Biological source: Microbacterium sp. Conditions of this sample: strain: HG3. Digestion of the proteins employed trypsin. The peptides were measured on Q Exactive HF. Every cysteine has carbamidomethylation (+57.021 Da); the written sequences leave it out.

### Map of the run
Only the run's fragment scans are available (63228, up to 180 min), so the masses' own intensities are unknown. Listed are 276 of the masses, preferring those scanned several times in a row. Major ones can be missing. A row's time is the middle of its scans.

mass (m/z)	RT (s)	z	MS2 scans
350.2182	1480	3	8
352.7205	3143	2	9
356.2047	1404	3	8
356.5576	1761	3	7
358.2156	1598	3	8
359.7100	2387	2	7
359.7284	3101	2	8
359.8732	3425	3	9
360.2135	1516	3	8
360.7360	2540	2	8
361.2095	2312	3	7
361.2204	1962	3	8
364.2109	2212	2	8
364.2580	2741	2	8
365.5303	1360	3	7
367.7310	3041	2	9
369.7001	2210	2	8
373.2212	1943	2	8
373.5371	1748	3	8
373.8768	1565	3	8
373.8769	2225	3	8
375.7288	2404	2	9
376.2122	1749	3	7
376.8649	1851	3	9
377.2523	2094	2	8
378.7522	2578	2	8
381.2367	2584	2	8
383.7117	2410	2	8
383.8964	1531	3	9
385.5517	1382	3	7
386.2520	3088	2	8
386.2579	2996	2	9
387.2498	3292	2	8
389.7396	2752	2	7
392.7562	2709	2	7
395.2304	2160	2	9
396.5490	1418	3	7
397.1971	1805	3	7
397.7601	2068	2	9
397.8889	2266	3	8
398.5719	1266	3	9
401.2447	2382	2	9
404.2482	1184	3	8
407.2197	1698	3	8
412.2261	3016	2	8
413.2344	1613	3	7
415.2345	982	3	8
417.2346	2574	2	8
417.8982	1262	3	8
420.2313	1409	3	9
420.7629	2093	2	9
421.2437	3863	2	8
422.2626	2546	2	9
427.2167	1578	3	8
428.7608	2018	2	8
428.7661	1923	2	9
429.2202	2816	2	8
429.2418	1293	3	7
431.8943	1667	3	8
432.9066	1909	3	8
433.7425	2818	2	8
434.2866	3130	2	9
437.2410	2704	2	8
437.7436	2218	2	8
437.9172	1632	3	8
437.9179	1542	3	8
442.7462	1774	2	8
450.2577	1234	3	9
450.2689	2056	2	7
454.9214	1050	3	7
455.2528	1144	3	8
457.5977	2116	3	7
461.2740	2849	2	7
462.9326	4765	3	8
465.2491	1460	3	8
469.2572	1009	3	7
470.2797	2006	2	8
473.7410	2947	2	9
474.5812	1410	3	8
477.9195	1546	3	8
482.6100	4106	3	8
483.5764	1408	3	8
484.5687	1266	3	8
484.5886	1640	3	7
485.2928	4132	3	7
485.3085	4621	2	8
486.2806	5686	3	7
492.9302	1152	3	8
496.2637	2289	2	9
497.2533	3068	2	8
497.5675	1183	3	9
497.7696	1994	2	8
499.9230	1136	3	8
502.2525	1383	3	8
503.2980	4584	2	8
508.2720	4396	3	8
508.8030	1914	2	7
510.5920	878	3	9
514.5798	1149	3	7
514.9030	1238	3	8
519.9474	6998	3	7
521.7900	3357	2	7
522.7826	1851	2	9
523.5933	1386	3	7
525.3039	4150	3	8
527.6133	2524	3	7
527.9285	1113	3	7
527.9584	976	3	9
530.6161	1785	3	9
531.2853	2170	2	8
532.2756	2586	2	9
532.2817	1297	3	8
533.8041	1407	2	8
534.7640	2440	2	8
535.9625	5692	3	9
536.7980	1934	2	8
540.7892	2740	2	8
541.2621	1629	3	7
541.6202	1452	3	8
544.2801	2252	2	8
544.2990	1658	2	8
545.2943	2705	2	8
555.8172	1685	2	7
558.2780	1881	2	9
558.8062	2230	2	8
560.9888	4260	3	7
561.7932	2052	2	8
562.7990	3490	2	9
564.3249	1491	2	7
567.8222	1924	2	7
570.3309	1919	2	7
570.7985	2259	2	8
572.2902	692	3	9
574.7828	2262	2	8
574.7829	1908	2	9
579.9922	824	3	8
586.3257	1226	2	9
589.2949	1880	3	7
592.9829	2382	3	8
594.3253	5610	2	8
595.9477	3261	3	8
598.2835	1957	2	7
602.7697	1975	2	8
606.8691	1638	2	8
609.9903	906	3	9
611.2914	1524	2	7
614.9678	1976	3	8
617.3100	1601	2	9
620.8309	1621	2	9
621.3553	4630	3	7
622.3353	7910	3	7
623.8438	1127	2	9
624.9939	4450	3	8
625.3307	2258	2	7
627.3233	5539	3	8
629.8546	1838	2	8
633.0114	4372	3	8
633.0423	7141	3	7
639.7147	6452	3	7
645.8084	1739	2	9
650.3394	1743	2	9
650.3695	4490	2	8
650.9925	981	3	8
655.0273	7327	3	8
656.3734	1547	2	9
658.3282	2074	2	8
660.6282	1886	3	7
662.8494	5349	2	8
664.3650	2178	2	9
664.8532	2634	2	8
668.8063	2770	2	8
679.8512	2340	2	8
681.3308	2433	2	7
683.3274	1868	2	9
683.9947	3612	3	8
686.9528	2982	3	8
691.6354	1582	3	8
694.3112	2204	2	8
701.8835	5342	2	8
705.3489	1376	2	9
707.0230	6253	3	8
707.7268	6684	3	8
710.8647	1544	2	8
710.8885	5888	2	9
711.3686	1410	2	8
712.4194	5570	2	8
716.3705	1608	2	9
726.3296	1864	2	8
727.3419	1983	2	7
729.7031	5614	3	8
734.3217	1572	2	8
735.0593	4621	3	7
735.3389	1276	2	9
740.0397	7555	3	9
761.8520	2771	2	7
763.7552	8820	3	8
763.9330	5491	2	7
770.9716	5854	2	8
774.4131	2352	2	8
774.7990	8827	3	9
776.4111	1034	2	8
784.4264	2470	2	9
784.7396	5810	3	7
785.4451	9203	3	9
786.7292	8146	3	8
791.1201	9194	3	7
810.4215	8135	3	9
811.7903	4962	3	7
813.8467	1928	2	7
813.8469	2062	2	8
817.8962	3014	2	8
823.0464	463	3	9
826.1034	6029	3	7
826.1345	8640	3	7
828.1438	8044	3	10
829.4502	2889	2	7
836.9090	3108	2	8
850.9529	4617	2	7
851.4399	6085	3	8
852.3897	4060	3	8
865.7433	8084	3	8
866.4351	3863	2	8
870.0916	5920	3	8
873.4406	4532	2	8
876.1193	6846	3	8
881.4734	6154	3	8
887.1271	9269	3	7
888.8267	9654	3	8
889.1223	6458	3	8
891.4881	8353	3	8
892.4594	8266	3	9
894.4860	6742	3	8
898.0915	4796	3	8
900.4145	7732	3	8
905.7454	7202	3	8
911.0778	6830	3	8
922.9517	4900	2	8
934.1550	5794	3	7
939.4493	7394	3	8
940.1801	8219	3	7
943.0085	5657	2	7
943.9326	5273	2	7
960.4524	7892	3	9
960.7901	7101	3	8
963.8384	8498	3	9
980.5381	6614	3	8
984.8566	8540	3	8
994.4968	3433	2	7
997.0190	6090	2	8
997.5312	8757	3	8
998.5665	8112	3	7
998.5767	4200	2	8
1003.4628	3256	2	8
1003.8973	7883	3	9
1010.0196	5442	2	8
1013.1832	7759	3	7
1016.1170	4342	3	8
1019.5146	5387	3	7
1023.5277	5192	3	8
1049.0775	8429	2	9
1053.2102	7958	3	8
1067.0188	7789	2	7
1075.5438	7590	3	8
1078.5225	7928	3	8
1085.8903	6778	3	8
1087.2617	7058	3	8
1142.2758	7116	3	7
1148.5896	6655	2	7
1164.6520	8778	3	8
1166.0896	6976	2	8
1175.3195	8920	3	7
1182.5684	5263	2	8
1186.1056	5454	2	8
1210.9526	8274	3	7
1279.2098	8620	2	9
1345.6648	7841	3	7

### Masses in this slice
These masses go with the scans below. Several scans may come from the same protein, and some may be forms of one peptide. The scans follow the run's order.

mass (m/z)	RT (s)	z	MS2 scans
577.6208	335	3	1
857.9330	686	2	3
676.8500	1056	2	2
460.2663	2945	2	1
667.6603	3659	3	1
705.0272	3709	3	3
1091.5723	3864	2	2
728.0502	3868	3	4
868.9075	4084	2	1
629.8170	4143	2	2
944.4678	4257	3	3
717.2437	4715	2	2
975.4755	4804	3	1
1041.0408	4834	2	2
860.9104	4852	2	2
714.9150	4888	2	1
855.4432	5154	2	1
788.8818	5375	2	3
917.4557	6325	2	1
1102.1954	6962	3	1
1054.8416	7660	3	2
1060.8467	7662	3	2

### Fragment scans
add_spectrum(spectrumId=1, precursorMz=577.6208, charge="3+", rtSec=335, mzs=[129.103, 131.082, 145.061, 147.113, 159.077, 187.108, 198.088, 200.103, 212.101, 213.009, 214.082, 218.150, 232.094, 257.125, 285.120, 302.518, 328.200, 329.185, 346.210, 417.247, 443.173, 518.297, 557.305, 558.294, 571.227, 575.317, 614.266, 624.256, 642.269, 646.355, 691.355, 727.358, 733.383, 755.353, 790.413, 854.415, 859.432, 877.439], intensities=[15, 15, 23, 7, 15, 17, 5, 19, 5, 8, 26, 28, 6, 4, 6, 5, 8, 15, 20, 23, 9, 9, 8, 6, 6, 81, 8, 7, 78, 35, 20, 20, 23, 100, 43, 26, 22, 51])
Ranked matches: {"TM[+15.9949]GHAGAIVSGSAGTAQAK": "near certain"}
Matched peaks:
ion	m/z
y1-H2O	129.103
internal SA-CO	131.082
internal SG	145.061
y1	147.113
internal SA	159.077
internal VS	187.108
internal AQ	200.103
internal SGS-H2O	214.082
y2	218.150
internal SGS	232.094
y3-H2O	328.200
y3-NH3	329.185
y3	346.210
y4	417.247
b4	443.173
y5	518.297
y6-H2O	557.305
y6-NH3	558.294
b6	571.227
y6	575.317
b7-H2O	624.256
b7	642.269
y7	646.355
b8-CH4SO	691.355
a8	727.358
y8	733.383
b8	755.353
y9	790.413
b9	854.415
y10-H2O	859.432
y10	877.439

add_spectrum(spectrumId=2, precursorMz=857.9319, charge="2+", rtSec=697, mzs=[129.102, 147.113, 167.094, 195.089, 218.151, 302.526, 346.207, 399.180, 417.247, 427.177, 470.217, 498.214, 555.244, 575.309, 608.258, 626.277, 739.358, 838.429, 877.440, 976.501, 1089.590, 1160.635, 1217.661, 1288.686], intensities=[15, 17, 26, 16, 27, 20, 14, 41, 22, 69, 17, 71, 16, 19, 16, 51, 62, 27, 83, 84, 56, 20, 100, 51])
Relative to scan 1, this peptide measures about 15.99 Da lighter. Shared peaks include that scan's y1, y2, y3, y4, y6 and y10. Shifted by that mass: scan 1's b4 to 427.177, b6 to 555.244, b7 to 626.277, b8 to 739.358, b9 to 838.429.
Ranked matches: {"TMGHAGAIVSGSAGTAQAK": "near certain"}
Matched peaks:
ion	m/z
y1-H2O	129.102
y1	147.113
internal GH-CO	167.094
internal GH	195.089
y2	218.151
y3	346.207
a4	399.180
y4	417.247
b4	427.177
a5	470.217
b5	498.214
b6	555.244
y6	575.309
b7-H2O	608.258
b7	626.277
b8	739.358
b9	838.429
y10	877.440
y11	976.501
y12	1089.590
y13	1160.635
y14	1217.661
y15	1288.686

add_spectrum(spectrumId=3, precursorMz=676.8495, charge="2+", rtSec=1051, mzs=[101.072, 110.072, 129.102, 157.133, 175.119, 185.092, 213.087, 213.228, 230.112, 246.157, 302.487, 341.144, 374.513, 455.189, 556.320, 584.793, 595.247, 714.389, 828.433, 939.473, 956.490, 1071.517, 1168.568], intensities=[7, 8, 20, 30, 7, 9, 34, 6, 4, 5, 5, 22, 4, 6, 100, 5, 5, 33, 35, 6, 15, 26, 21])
Ranked matches: {"ALPDQNGTPAAAAR": "near certain"}
Matched peaks:
ion	m/z
imm. Q	101.072
a2	157.133
y1	175.119
internal PD-CO	185.092
internal PD	213.087
y2	246.157
internal PDQ	341.144
internal PDQN	455.189
y6	556.320
y12++	584.793
y8	714.389
y9	828.433
y10-NH3	939.473
y10	956.490
y11	1071.517
y12	1168.568

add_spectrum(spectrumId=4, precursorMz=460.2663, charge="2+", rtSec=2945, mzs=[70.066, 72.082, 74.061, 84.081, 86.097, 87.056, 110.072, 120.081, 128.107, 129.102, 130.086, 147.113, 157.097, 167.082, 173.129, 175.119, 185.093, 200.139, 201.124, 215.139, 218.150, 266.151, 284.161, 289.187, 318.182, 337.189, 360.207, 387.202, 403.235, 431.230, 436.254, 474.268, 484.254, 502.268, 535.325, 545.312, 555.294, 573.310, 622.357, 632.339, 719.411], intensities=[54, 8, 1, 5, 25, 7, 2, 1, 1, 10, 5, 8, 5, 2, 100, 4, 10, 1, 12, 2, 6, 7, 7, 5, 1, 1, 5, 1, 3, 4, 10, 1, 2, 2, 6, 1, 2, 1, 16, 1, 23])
Ranked matches: {"SLPSVFAAK": "near certain"}
Matched peaks:
ion	m/z
imm. P	70.066
imm. V	72.082
imm. K-NH3	84.081
imm. L/I	86.097
imm. F	120.081
y1-H2O	129.102
y1-NH3	130.086
y1	147.113
internal PS-CO	157.097
internal PS-H2O	167.082
a2	173.129
internal PS	185.093
y2-H2O	200.139
b2	201.124
y2	218.150
internal PSV-H2O	266.151
internal PSV	284.161
y3	289.187
internal VFA	318.182
y7++	360.207
internal PSVF	431.230
y4	436.254
internal PSVFA	502.268
y5	535.325
y6	622.357
y7	719.411

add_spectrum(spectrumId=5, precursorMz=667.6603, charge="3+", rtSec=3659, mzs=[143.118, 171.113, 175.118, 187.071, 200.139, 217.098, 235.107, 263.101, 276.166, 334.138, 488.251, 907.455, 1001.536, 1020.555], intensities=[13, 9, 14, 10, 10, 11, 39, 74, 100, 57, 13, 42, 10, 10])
Ranked matches: {"FDAVFNSAEIGYAKPDTR": "very likely"}
Matched peaks:
ion	m/z
internal AV-CO	143.118
internal AV	171.113
y1	175.118
internal DA	187.071
internal AK	200.139
a2	235.107
b2	263.101
y2	276.166
b3	334.138
y4	488.251
y8	907.455
y9	1020.555

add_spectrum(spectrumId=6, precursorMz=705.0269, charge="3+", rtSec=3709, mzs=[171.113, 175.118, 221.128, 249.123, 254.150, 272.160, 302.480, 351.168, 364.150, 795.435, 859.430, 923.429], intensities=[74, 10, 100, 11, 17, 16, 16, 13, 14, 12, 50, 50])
Ranked matches: {"GITFDTGGLSLKPAASM[+15.9949]VGM[+15.9949]K": "toss-up"}
Matched peaks:
ion	m/z
b2	171.113
internal TF-CO	221.128
internal TF	249.123
b3-H2O	254.150
b3	272.160
y3	351.168
internal TFD	364.150
y9-CH4SO	859.430
y9	923.429

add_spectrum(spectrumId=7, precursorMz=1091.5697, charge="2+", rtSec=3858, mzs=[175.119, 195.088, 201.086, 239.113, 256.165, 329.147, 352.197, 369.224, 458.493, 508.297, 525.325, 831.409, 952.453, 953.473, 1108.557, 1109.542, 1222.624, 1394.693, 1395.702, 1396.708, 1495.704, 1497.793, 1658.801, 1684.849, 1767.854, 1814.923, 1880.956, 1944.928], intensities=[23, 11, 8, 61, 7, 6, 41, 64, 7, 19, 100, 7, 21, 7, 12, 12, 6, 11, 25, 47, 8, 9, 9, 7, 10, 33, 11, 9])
Ranked matches: {"ALAEQGFGGILGVGQGSDRPPR": "toss-up"}
Matched peaks:
ion	m/z
y1	175.119
internal AE	201.086
b3	256.165
internal AEQ	329.147
y3-NH3	352.197
y3	369.224
y4-NH3	508.297
y4	525.325
y9-NH3	952.453
y11-NH3	1108.557

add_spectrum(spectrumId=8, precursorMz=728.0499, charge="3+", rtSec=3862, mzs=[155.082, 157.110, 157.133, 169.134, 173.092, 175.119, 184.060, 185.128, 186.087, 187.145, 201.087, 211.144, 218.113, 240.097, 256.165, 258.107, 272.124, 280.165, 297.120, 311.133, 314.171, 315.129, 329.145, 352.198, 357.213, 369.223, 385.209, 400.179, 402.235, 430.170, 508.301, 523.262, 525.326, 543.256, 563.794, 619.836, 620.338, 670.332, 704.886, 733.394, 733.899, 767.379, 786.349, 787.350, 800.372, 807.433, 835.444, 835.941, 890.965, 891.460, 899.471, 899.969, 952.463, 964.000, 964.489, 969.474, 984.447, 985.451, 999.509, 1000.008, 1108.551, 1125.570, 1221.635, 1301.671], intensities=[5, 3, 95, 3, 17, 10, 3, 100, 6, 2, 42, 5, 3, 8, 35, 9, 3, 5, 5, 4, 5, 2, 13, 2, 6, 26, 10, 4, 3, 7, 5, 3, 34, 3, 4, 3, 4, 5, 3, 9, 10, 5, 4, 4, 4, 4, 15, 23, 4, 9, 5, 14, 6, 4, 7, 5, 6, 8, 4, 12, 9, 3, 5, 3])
Ranked matches: {"ALAEQGFGGILGVGQGSDRPPR": "near certain"}
Matched peaks:
ion	m/z
y1-H2O	157.110
a2	157.133
internal AE-CO	173.092
y1	175.119
b2	185.128
internal QG	186.087
internal AE	201.087
internal EQ-H2O	240.097
b3	256.165
internal EQ	258.107
internal EQG-H2O	297.120
internal AEQ-H2O	311.133
internal LAE	314.171
internal EQG	315.129
internal AEQ	329.145
y3-NH3	352.198
a4	357.213
y3	369.223
b4	385.209
y4-NH3	508.301
y4	525.326
y12++	619.836
y12++ isotope	620.338
y14++	704.886
y15++	733.394
y15++ isotope	733.899
y7-NH3	767.379
y17++	835.444
y17++ isotope	835.941
y18-NH3++	890.965
y18++	899.471
y9-NH3	952.463
y19++	964.000
y9	969.474
y20++	999.509
y11-NH3	1108.551
y11	1125.570
y12-NH3	1221.635
Further peaks fit a co-eluting peptide: THLM[+15.9949]DATPVTLGQEFGGYAR (3+, m/z 727.35): y5 523.262, y6 670.332, b7 786.349, y9 984.447

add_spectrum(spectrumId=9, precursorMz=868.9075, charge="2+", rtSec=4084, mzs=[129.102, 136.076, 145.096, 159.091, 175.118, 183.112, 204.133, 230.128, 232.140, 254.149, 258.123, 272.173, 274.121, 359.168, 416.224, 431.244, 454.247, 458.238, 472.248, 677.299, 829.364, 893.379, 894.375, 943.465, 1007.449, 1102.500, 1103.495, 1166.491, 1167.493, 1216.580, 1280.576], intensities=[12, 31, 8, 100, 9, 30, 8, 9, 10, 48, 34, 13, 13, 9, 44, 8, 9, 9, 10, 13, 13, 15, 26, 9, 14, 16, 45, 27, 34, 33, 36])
Ranked matches: {"VTAWLCITDNM[+15.9949]PSGR": "near certain"}
Matched peaks:
ion	m/z
imm. W	159.091
y1	175.118
b2-H2O	183.112
internal AW-CO	230.128
y2	232.140
b3-H2O	254.149
internal AW	258.123
internal LC	274.121
internal TAW	359.168
y4	416.224
b4	458.238
y6	677.299
y8	893.379
y10	1166.491
y10 isotope	1167.493

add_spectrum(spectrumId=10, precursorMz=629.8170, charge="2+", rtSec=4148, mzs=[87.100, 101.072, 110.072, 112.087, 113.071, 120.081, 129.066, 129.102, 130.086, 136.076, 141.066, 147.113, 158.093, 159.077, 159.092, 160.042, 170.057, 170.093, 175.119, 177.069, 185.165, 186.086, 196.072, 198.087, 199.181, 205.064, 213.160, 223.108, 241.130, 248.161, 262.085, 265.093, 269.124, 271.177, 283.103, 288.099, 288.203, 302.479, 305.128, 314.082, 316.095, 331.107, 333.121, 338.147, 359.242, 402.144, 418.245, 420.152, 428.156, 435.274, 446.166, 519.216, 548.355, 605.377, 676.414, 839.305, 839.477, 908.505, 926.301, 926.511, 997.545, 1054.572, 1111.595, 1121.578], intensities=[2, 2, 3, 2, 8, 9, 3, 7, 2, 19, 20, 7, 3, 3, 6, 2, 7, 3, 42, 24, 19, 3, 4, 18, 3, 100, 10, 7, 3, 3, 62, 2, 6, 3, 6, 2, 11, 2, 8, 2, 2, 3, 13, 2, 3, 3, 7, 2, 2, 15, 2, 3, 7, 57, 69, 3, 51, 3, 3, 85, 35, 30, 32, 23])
Ranked matches: {"M[+15.9949]GGASYAGLFLR": "near certain"}
Matched peaks:
ion	m/z
internal GA-CO	101.072
imm. R-NH3	112.087
imm. F	120.081
internal GA	129.066
imm. Y	136.076
b2-CH4SO	141.066
y1-NH3	158.093
internal AS	159.077
y1	175.119
a2	177.069
internal GGA	186.086
b3-CH4SO	198.087
b2	205.064
b3	262.085
b4-CH4SO	269.124
y2-NH3	271.177
y2	288.203
a4	305.128
b4	333.121
b5-H2O	402.144
y3-NH3	418.245
b5	420.152
y3	435.274
b6-CH4SO	519.216
y4	548.355
y5	605.377
y6	676.414
y7	839.477
y8-H2O	908.505
y8	926.511
y9	997.545
y10	1054.572
y11	1111.595

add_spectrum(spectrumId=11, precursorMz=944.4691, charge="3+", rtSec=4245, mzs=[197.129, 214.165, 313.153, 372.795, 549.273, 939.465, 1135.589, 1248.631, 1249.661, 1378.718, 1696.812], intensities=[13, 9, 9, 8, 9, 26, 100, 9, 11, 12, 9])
Ranked matches: {"AGTTVSHTDKDGNAVELPVFGSVAEAMK": "toss-up"}
Matched peaks:
ion	m/z
internal PV	197.129
b4-H2O	313.153
y5	549.273
y9	939.465
y11	1135.589
b17	1696.812

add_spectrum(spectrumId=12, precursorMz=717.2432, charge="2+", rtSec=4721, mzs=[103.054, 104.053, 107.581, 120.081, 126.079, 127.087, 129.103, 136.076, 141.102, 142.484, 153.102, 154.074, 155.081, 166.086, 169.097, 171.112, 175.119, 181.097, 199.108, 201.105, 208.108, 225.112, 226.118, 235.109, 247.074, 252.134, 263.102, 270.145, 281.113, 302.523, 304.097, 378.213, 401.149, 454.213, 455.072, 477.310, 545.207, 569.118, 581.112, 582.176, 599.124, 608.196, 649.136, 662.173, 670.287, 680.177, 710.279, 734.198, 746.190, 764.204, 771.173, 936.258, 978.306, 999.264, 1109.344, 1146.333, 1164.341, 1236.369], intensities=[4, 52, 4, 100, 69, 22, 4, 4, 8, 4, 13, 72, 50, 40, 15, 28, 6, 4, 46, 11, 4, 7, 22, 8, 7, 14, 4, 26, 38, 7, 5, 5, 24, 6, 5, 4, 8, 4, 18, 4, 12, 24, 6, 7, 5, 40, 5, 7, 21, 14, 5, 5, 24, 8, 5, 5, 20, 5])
Ranked matches: none found

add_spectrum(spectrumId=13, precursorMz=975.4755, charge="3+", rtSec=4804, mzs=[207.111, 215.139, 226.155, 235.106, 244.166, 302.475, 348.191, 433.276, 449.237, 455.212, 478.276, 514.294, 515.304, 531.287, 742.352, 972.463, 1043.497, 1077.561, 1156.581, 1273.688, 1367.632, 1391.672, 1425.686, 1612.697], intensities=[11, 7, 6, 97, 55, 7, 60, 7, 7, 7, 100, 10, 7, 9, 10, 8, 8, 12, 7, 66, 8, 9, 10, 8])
Ranked matches: {"YALITSWTSGPELDAYIAANHGDPHPK": "very likely"}
Matched peaks:
ion	m/z
a2	207.111
internal IT	215.139
y2-H2O	226.155
b2	235.106
y2	244.166
b3	348.191
internal PELD	455.212
y4	478.276
y9	972.463
y10	1043.497
y11	1156.581

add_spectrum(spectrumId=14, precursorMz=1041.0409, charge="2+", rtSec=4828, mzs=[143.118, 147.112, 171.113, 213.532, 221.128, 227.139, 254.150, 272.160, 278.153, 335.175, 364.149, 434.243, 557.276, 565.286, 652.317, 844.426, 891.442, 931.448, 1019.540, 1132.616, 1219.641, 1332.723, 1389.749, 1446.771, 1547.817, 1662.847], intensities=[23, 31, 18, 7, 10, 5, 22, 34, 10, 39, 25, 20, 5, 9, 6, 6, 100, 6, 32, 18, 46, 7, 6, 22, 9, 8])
Ranked matches: {"GITFDTGGLSLKPAASMVGMK": "near certain"}
Matched peaks:
ion	m/z
a2	143.118
y1	147.112
b2	171.113
b3-H2O	254.150
b3	272.160
y2	278.153
y3	335.175
internal TFD	364.149
y4	434.243
internal PAASMV	557.276
y5	565.286
y6	652.317
b9-H2O	844.426
y9	891.442
b10-H2O	931.448
y10	1019.540
y11	1132.616
y12	1219.641
y13	1332.723
y14	1389.749
y15	1446.771
y16	1547.817
y17	1662.847

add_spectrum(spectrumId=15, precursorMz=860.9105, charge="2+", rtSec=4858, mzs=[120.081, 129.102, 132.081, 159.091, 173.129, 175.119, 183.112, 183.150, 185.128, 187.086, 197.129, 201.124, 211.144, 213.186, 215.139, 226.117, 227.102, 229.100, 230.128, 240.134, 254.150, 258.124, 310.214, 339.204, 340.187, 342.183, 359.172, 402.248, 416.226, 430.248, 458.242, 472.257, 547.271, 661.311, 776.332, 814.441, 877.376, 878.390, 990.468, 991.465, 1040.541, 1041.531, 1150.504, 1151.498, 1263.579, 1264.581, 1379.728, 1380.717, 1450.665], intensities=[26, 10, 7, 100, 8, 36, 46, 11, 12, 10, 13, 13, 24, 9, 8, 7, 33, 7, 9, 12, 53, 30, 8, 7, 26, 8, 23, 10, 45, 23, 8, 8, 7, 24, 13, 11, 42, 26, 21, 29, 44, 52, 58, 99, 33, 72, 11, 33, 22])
Relative to scan 9, this peptide measures about 15.99 Da lighter. Recurring here: scan 9's b4, y1 and y4. Shifted by that mass: scan 9's y6 to 661.311, y8 to 877.376, y10 to 1150.504.
Ranked matches: {"VTAWLCITDNMPSGR": "near certain"}
Matched peaks:
ion	m/z
imm. W	159.091
a2	173.129
y1	175.119
b2-H2O	183.112
internal IT-H2O	197.129
b2	201.124
internal IT	215.139
internal MP	229.100
internal AW-CO	230.128
b3-H2O	254.150
internal AW	258.124
internal TAW	359.172
y4	416.226
a4	430.248
b4	458.242
internal TAWL	472.257
y5	547.271
y6	661.311
y7	776.332
y8	877.376
y9	990.468
y10	1150.504
y11	1263.579

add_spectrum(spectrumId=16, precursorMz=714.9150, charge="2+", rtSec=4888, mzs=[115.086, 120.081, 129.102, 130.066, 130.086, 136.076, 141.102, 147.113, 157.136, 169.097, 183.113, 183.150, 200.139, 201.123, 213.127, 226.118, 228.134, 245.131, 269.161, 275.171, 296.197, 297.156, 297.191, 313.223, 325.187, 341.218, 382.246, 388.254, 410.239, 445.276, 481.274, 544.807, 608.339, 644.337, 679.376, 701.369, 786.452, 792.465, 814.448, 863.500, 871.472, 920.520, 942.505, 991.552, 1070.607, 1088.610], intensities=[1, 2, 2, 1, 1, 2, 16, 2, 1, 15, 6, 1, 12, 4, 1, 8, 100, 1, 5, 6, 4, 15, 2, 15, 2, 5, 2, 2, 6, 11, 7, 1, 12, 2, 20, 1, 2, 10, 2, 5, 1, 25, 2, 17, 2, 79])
Ranked matches: {"GGLLPAGAIAYGLGAK": "near certain"}
Matched peaks:
ion	m/z
y1-H2O	129.102
y1-NH3	130.086
imm. Y	136.076
internal PA-CO	141.102
y1	147.113
internal PA	169.097
a3	200.139
y2-NH3	201.123
internal PAG	226.118
b3	228.134
y3	275.171
internal PAGA	297.156
a4	313.223
b4	341.218
y4	388.254
internal PAGAI	410.239
y5	445.276
internal PAGAIA	481.274
y12++	544.807
y6	608.339
y7	679.376
y8	792.465
y9	863.500
y10	920.520
y11	991.552
y12	1088.610

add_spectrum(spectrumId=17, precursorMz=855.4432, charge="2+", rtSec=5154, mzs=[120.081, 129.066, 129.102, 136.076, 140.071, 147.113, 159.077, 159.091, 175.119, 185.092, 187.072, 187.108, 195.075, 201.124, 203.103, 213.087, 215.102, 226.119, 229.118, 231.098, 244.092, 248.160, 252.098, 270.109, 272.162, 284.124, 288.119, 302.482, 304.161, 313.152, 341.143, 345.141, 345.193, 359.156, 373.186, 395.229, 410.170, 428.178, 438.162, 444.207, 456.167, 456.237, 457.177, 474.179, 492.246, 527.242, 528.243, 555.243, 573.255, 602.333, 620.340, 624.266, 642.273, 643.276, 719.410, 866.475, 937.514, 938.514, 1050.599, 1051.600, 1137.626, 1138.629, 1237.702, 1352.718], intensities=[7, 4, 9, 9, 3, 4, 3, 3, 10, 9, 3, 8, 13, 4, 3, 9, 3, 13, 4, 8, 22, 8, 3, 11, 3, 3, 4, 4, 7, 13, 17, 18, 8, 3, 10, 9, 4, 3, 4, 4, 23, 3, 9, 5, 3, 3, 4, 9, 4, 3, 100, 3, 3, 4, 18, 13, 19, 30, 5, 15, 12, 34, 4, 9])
Ranked matches: {"ETGADVSIAFVPGAFTK": "near certain"}
Matched peaks:
ion	m/z
imm. F	120.081
internal GA	129.066
y1-H2O	129.102
y1	147.113
internal TG	159.077
internal AD	187.072
internal VS	187.108
internal SI	201.124
a2	203.103
b2-H2O	213.087
internal DV	215.102
internal PGA	226.119
b2	231.098
internal GAD	244.092
y2	248.160
b3-H2O	270.109
internal SIA	272.162
b3	288.119
b4-H2O	341.143
internal TGAD	345.141
b4	359.156
internal PGAF	373.186
y3	395.229
b5-H2O	456.167
b5	474.179
b6-H2O	555.243
b6	573.255
y6-H2O	602.333
y6	620.340
b7-H2O	642.273
y7	719.410
y8	866.475
y9	937.514
y10	1050.599
y11	1137.626

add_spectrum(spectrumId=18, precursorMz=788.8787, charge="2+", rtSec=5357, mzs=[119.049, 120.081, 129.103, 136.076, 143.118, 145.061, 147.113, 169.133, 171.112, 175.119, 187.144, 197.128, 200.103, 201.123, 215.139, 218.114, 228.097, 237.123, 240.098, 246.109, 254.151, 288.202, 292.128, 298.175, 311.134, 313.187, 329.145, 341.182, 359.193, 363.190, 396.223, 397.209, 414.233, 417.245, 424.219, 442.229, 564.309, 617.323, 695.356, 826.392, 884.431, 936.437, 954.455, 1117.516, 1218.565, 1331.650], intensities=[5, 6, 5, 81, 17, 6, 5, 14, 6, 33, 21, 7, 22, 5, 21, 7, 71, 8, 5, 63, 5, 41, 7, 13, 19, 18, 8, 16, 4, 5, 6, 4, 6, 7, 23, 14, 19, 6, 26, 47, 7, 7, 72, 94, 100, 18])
Ranked matches: {"SGTLTYQMMFELR": "near certain"}
Matched peaks:
ion	m/z
imm. F	120.081
imm. Y	136.076
b2	145.061
y1	175.119
internal TL-CO	187.144
internal TL-H2O	197.128
internal TL	215.139
a3	218.114
b3-H2O	228.097
b3	246.109
y2	288.202
internal YQ	292.128
b4-H2O	341.182
b4	359.193
y3	417.245
b5-H2O	442.229
y4	564.309
y5	695.356
y6	826.392
y7-H2O	936.437
y7	954.455
y8	1117.516
y9	1218.565
y10	1331.650

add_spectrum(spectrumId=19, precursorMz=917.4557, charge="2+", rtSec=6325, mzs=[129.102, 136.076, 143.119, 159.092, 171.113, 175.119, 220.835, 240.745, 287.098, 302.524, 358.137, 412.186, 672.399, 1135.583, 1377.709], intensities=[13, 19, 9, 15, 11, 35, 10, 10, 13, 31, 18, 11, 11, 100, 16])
Ranked matches: {"DGNAVELPVFGSVAEAMK": "toss-up"}
Matched peaks:
ion	m/z
y1-H2O	129.102
internal AV-CO	143.119
internal AV	171.113
b3	287.098
b4	358.137
y11	1135.583
y13	1377.709

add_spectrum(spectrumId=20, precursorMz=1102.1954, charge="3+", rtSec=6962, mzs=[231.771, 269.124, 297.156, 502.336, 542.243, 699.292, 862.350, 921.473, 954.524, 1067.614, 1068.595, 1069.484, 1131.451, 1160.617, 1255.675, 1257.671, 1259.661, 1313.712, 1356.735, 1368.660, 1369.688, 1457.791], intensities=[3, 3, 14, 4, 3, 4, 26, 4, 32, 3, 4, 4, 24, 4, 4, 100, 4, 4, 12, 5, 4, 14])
Ranked matches: {"TAACSHAYPGDPGNFGMLTVPSDELVDLLTR": "very likely"}
Matched peaks:
ion	m/z
internal PGN	269.124
y4	502.336
internal PSDEL	542.243
b7	699.292
b8	862.350
b11	1131.451
y10	1160.617
y11	1257.671
y12	1356.735
y13	1457.791

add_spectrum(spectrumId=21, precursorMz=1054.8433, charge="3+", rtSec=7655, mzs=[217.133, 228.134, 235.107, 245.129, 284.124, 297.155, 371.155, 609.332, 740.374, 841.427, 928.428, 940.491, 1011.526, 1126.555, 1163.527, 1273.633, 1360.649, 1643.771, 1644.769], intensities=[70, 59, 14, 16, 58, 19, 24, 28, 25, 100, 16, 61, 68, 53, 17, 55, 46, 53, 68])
Ranked matches: {"NLSFVQADATDLPFPDASFDAVTMSYALR": "very likely"}
Matched peaks:
ion	m/z
internal PF-CO	217.133
b2	228.134
internal SF	235.107
internal PF	245.129
internal PDA	284.124
b3-H2O	297.155
internal PDAS	371.155
y5	609.332
y6	740.374
y7	841.427
y8	940.491
y9	1011.526
y10	1126.555
y11	1273.633
y12	1360.649
y15	1643.771
y15 isotope	1644.769

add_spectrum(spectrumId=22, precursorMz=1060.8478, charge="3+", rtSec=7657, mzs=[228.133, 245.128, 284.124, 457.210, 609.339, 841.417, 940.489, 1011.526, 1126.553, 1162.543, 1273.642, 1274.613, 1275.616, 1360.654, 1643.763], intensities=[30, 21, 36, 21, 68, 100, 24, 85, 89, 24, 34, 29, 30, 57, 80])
Ranked matches: {"NLSFVQADATDLP[+15.9949]FPDASFDAVTMSYALR isolated at M+2": "likely"}
Matched peaks:
ion	m/z
b2	228.133
internal FP	245.128
internal PDA	284.124
y5	609.339
y7	841.417
y8	940.489
y9	1011.526
y10	1126.553
b11	1162.543
b12	1275.616
y12	1360.654
y15	1643.763

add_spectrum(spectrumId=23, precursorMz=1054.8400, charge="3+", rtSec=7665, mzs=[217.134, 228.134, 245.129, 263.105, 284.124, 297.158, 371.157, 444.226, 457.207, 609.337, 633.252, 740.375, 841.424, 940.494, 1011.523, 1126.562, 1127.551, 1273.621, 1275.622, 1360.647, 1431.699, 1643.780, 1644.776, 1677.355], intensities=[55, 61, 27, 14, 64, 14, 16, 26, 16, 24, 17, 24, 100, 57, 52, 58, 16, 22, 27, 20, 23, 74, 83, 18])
Same precursor as scan 21 and at about the same time. Recurring here: scan 21's y6, y7, y8, y9, y10, y11, y12 and y15.
Ranked matches: {"NLSFVQADATDLPFPDASFDAVTMSYALR": "very likely"}
Matched peaks:
ion	m/z
internal PF-CO	217.134
b2	228.134
internal PF	245.129
internal FD	263.105
internal PDA	284.124
b3-H2O	297.158
internal PDAS	371.157
b4-H2O	444.226
internal PFPD	457.207
y5	609.337
internal PDASFD	633.252
y6	740.375
y7	841.424
y8	940.494
y9	1011.523
y10	1126.562
y11	1273.621
b12	1275.622
y12	1360.647
y13	1431.699
y15	1643.780
y15 isotope	1644.776

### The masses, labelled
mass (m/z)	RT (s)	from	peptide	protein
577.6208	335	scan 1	TM[+15.9949]GHAGAIVSGSAGTAQAK	sucD
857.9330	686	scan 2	TMGHAGAIVSGSAGTAQAK	sucD
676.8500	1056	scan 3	ALPDQNGTPAAAAR	-
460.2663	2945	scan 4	SLPSVFAAK	-
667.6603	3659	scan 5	FDAVFNSAEIGYAKPDTR	-
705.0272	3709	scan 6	GITFDTGGLSLKPAASM[+15.9949]VGM[+15.9949]K (uncertain)	pepA, if the peptide is right
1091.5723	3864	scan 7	ALAEQGFGGILGVGQGSDRPPR (uncertain)	pepA, if the peptide is right
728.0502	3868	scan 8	ALAEQGFGGILGVGQGSDRPPR	pepA
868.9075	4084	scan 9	VTAWLCITDNM[+15.9949]PSGR	pepA
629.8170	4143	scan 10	M[+15.9949]GGASYAGLFLR	pepA
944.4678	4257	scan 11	AGTTVSHTDKDGNAVELPVFGSVAEAMK (uncertain)	sucD, if the peptide is right
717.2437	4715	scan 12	unassigned	-
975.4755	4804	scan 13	YALITSWTSGPELDAYIAANHGDPHPK	-
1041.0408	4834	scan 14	GITFDTGGLSLKPAASMVGMK	pepA
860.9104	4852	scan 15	VTAWLCITDNMPSGR	pepA
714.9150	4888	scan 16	GGLLPAGAIAYGLGAK	Phosphoribosyltransferase (A0ACD4B9K3)
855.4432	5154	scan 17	ETGADVSIAFVPGAFTK	sucD
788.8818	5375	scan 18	SGTLTYQMMFELR	sucD
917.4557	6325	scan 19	DGNAVELPVFGSVAEAMK (uncertain)	sucD, if the peptide is right
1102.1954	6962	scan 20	TAACSHAYPGDPGNFGMLTVPSDELVDLLTR	-
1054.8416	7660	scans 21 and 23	NLSFVQADATDLPFPDASFDAVTMSYALR	-
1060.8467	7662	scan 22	NLSFVQADATDLP[+15.9949]FPDASFDAVTMSYALR isolated at M+2 (uncertain)	-

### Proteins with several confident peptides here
- Scans 1, 2, 17 and 18: 3 peptides of Succinate--CoA ligase [ADP-forming] subunit alpha (sucD, A0AAJ5VD31, Microbacterium maritypicum). These scans cover residues 72-88, 165-177 and 253-271 of its 300 residues. Scans 11 and 19 may belong here too.
- Scans 8, 9, 10, 14 and 15: 4 peptides of Probable cytosol aminopeptidase (pepA, A0AAJ5VE59, Microbacterium maritypicum). These scans cover residues 204-225, 246-266, 291-305 and 420-431 of its 490 residues. Scans 6 and 7 may belong here too.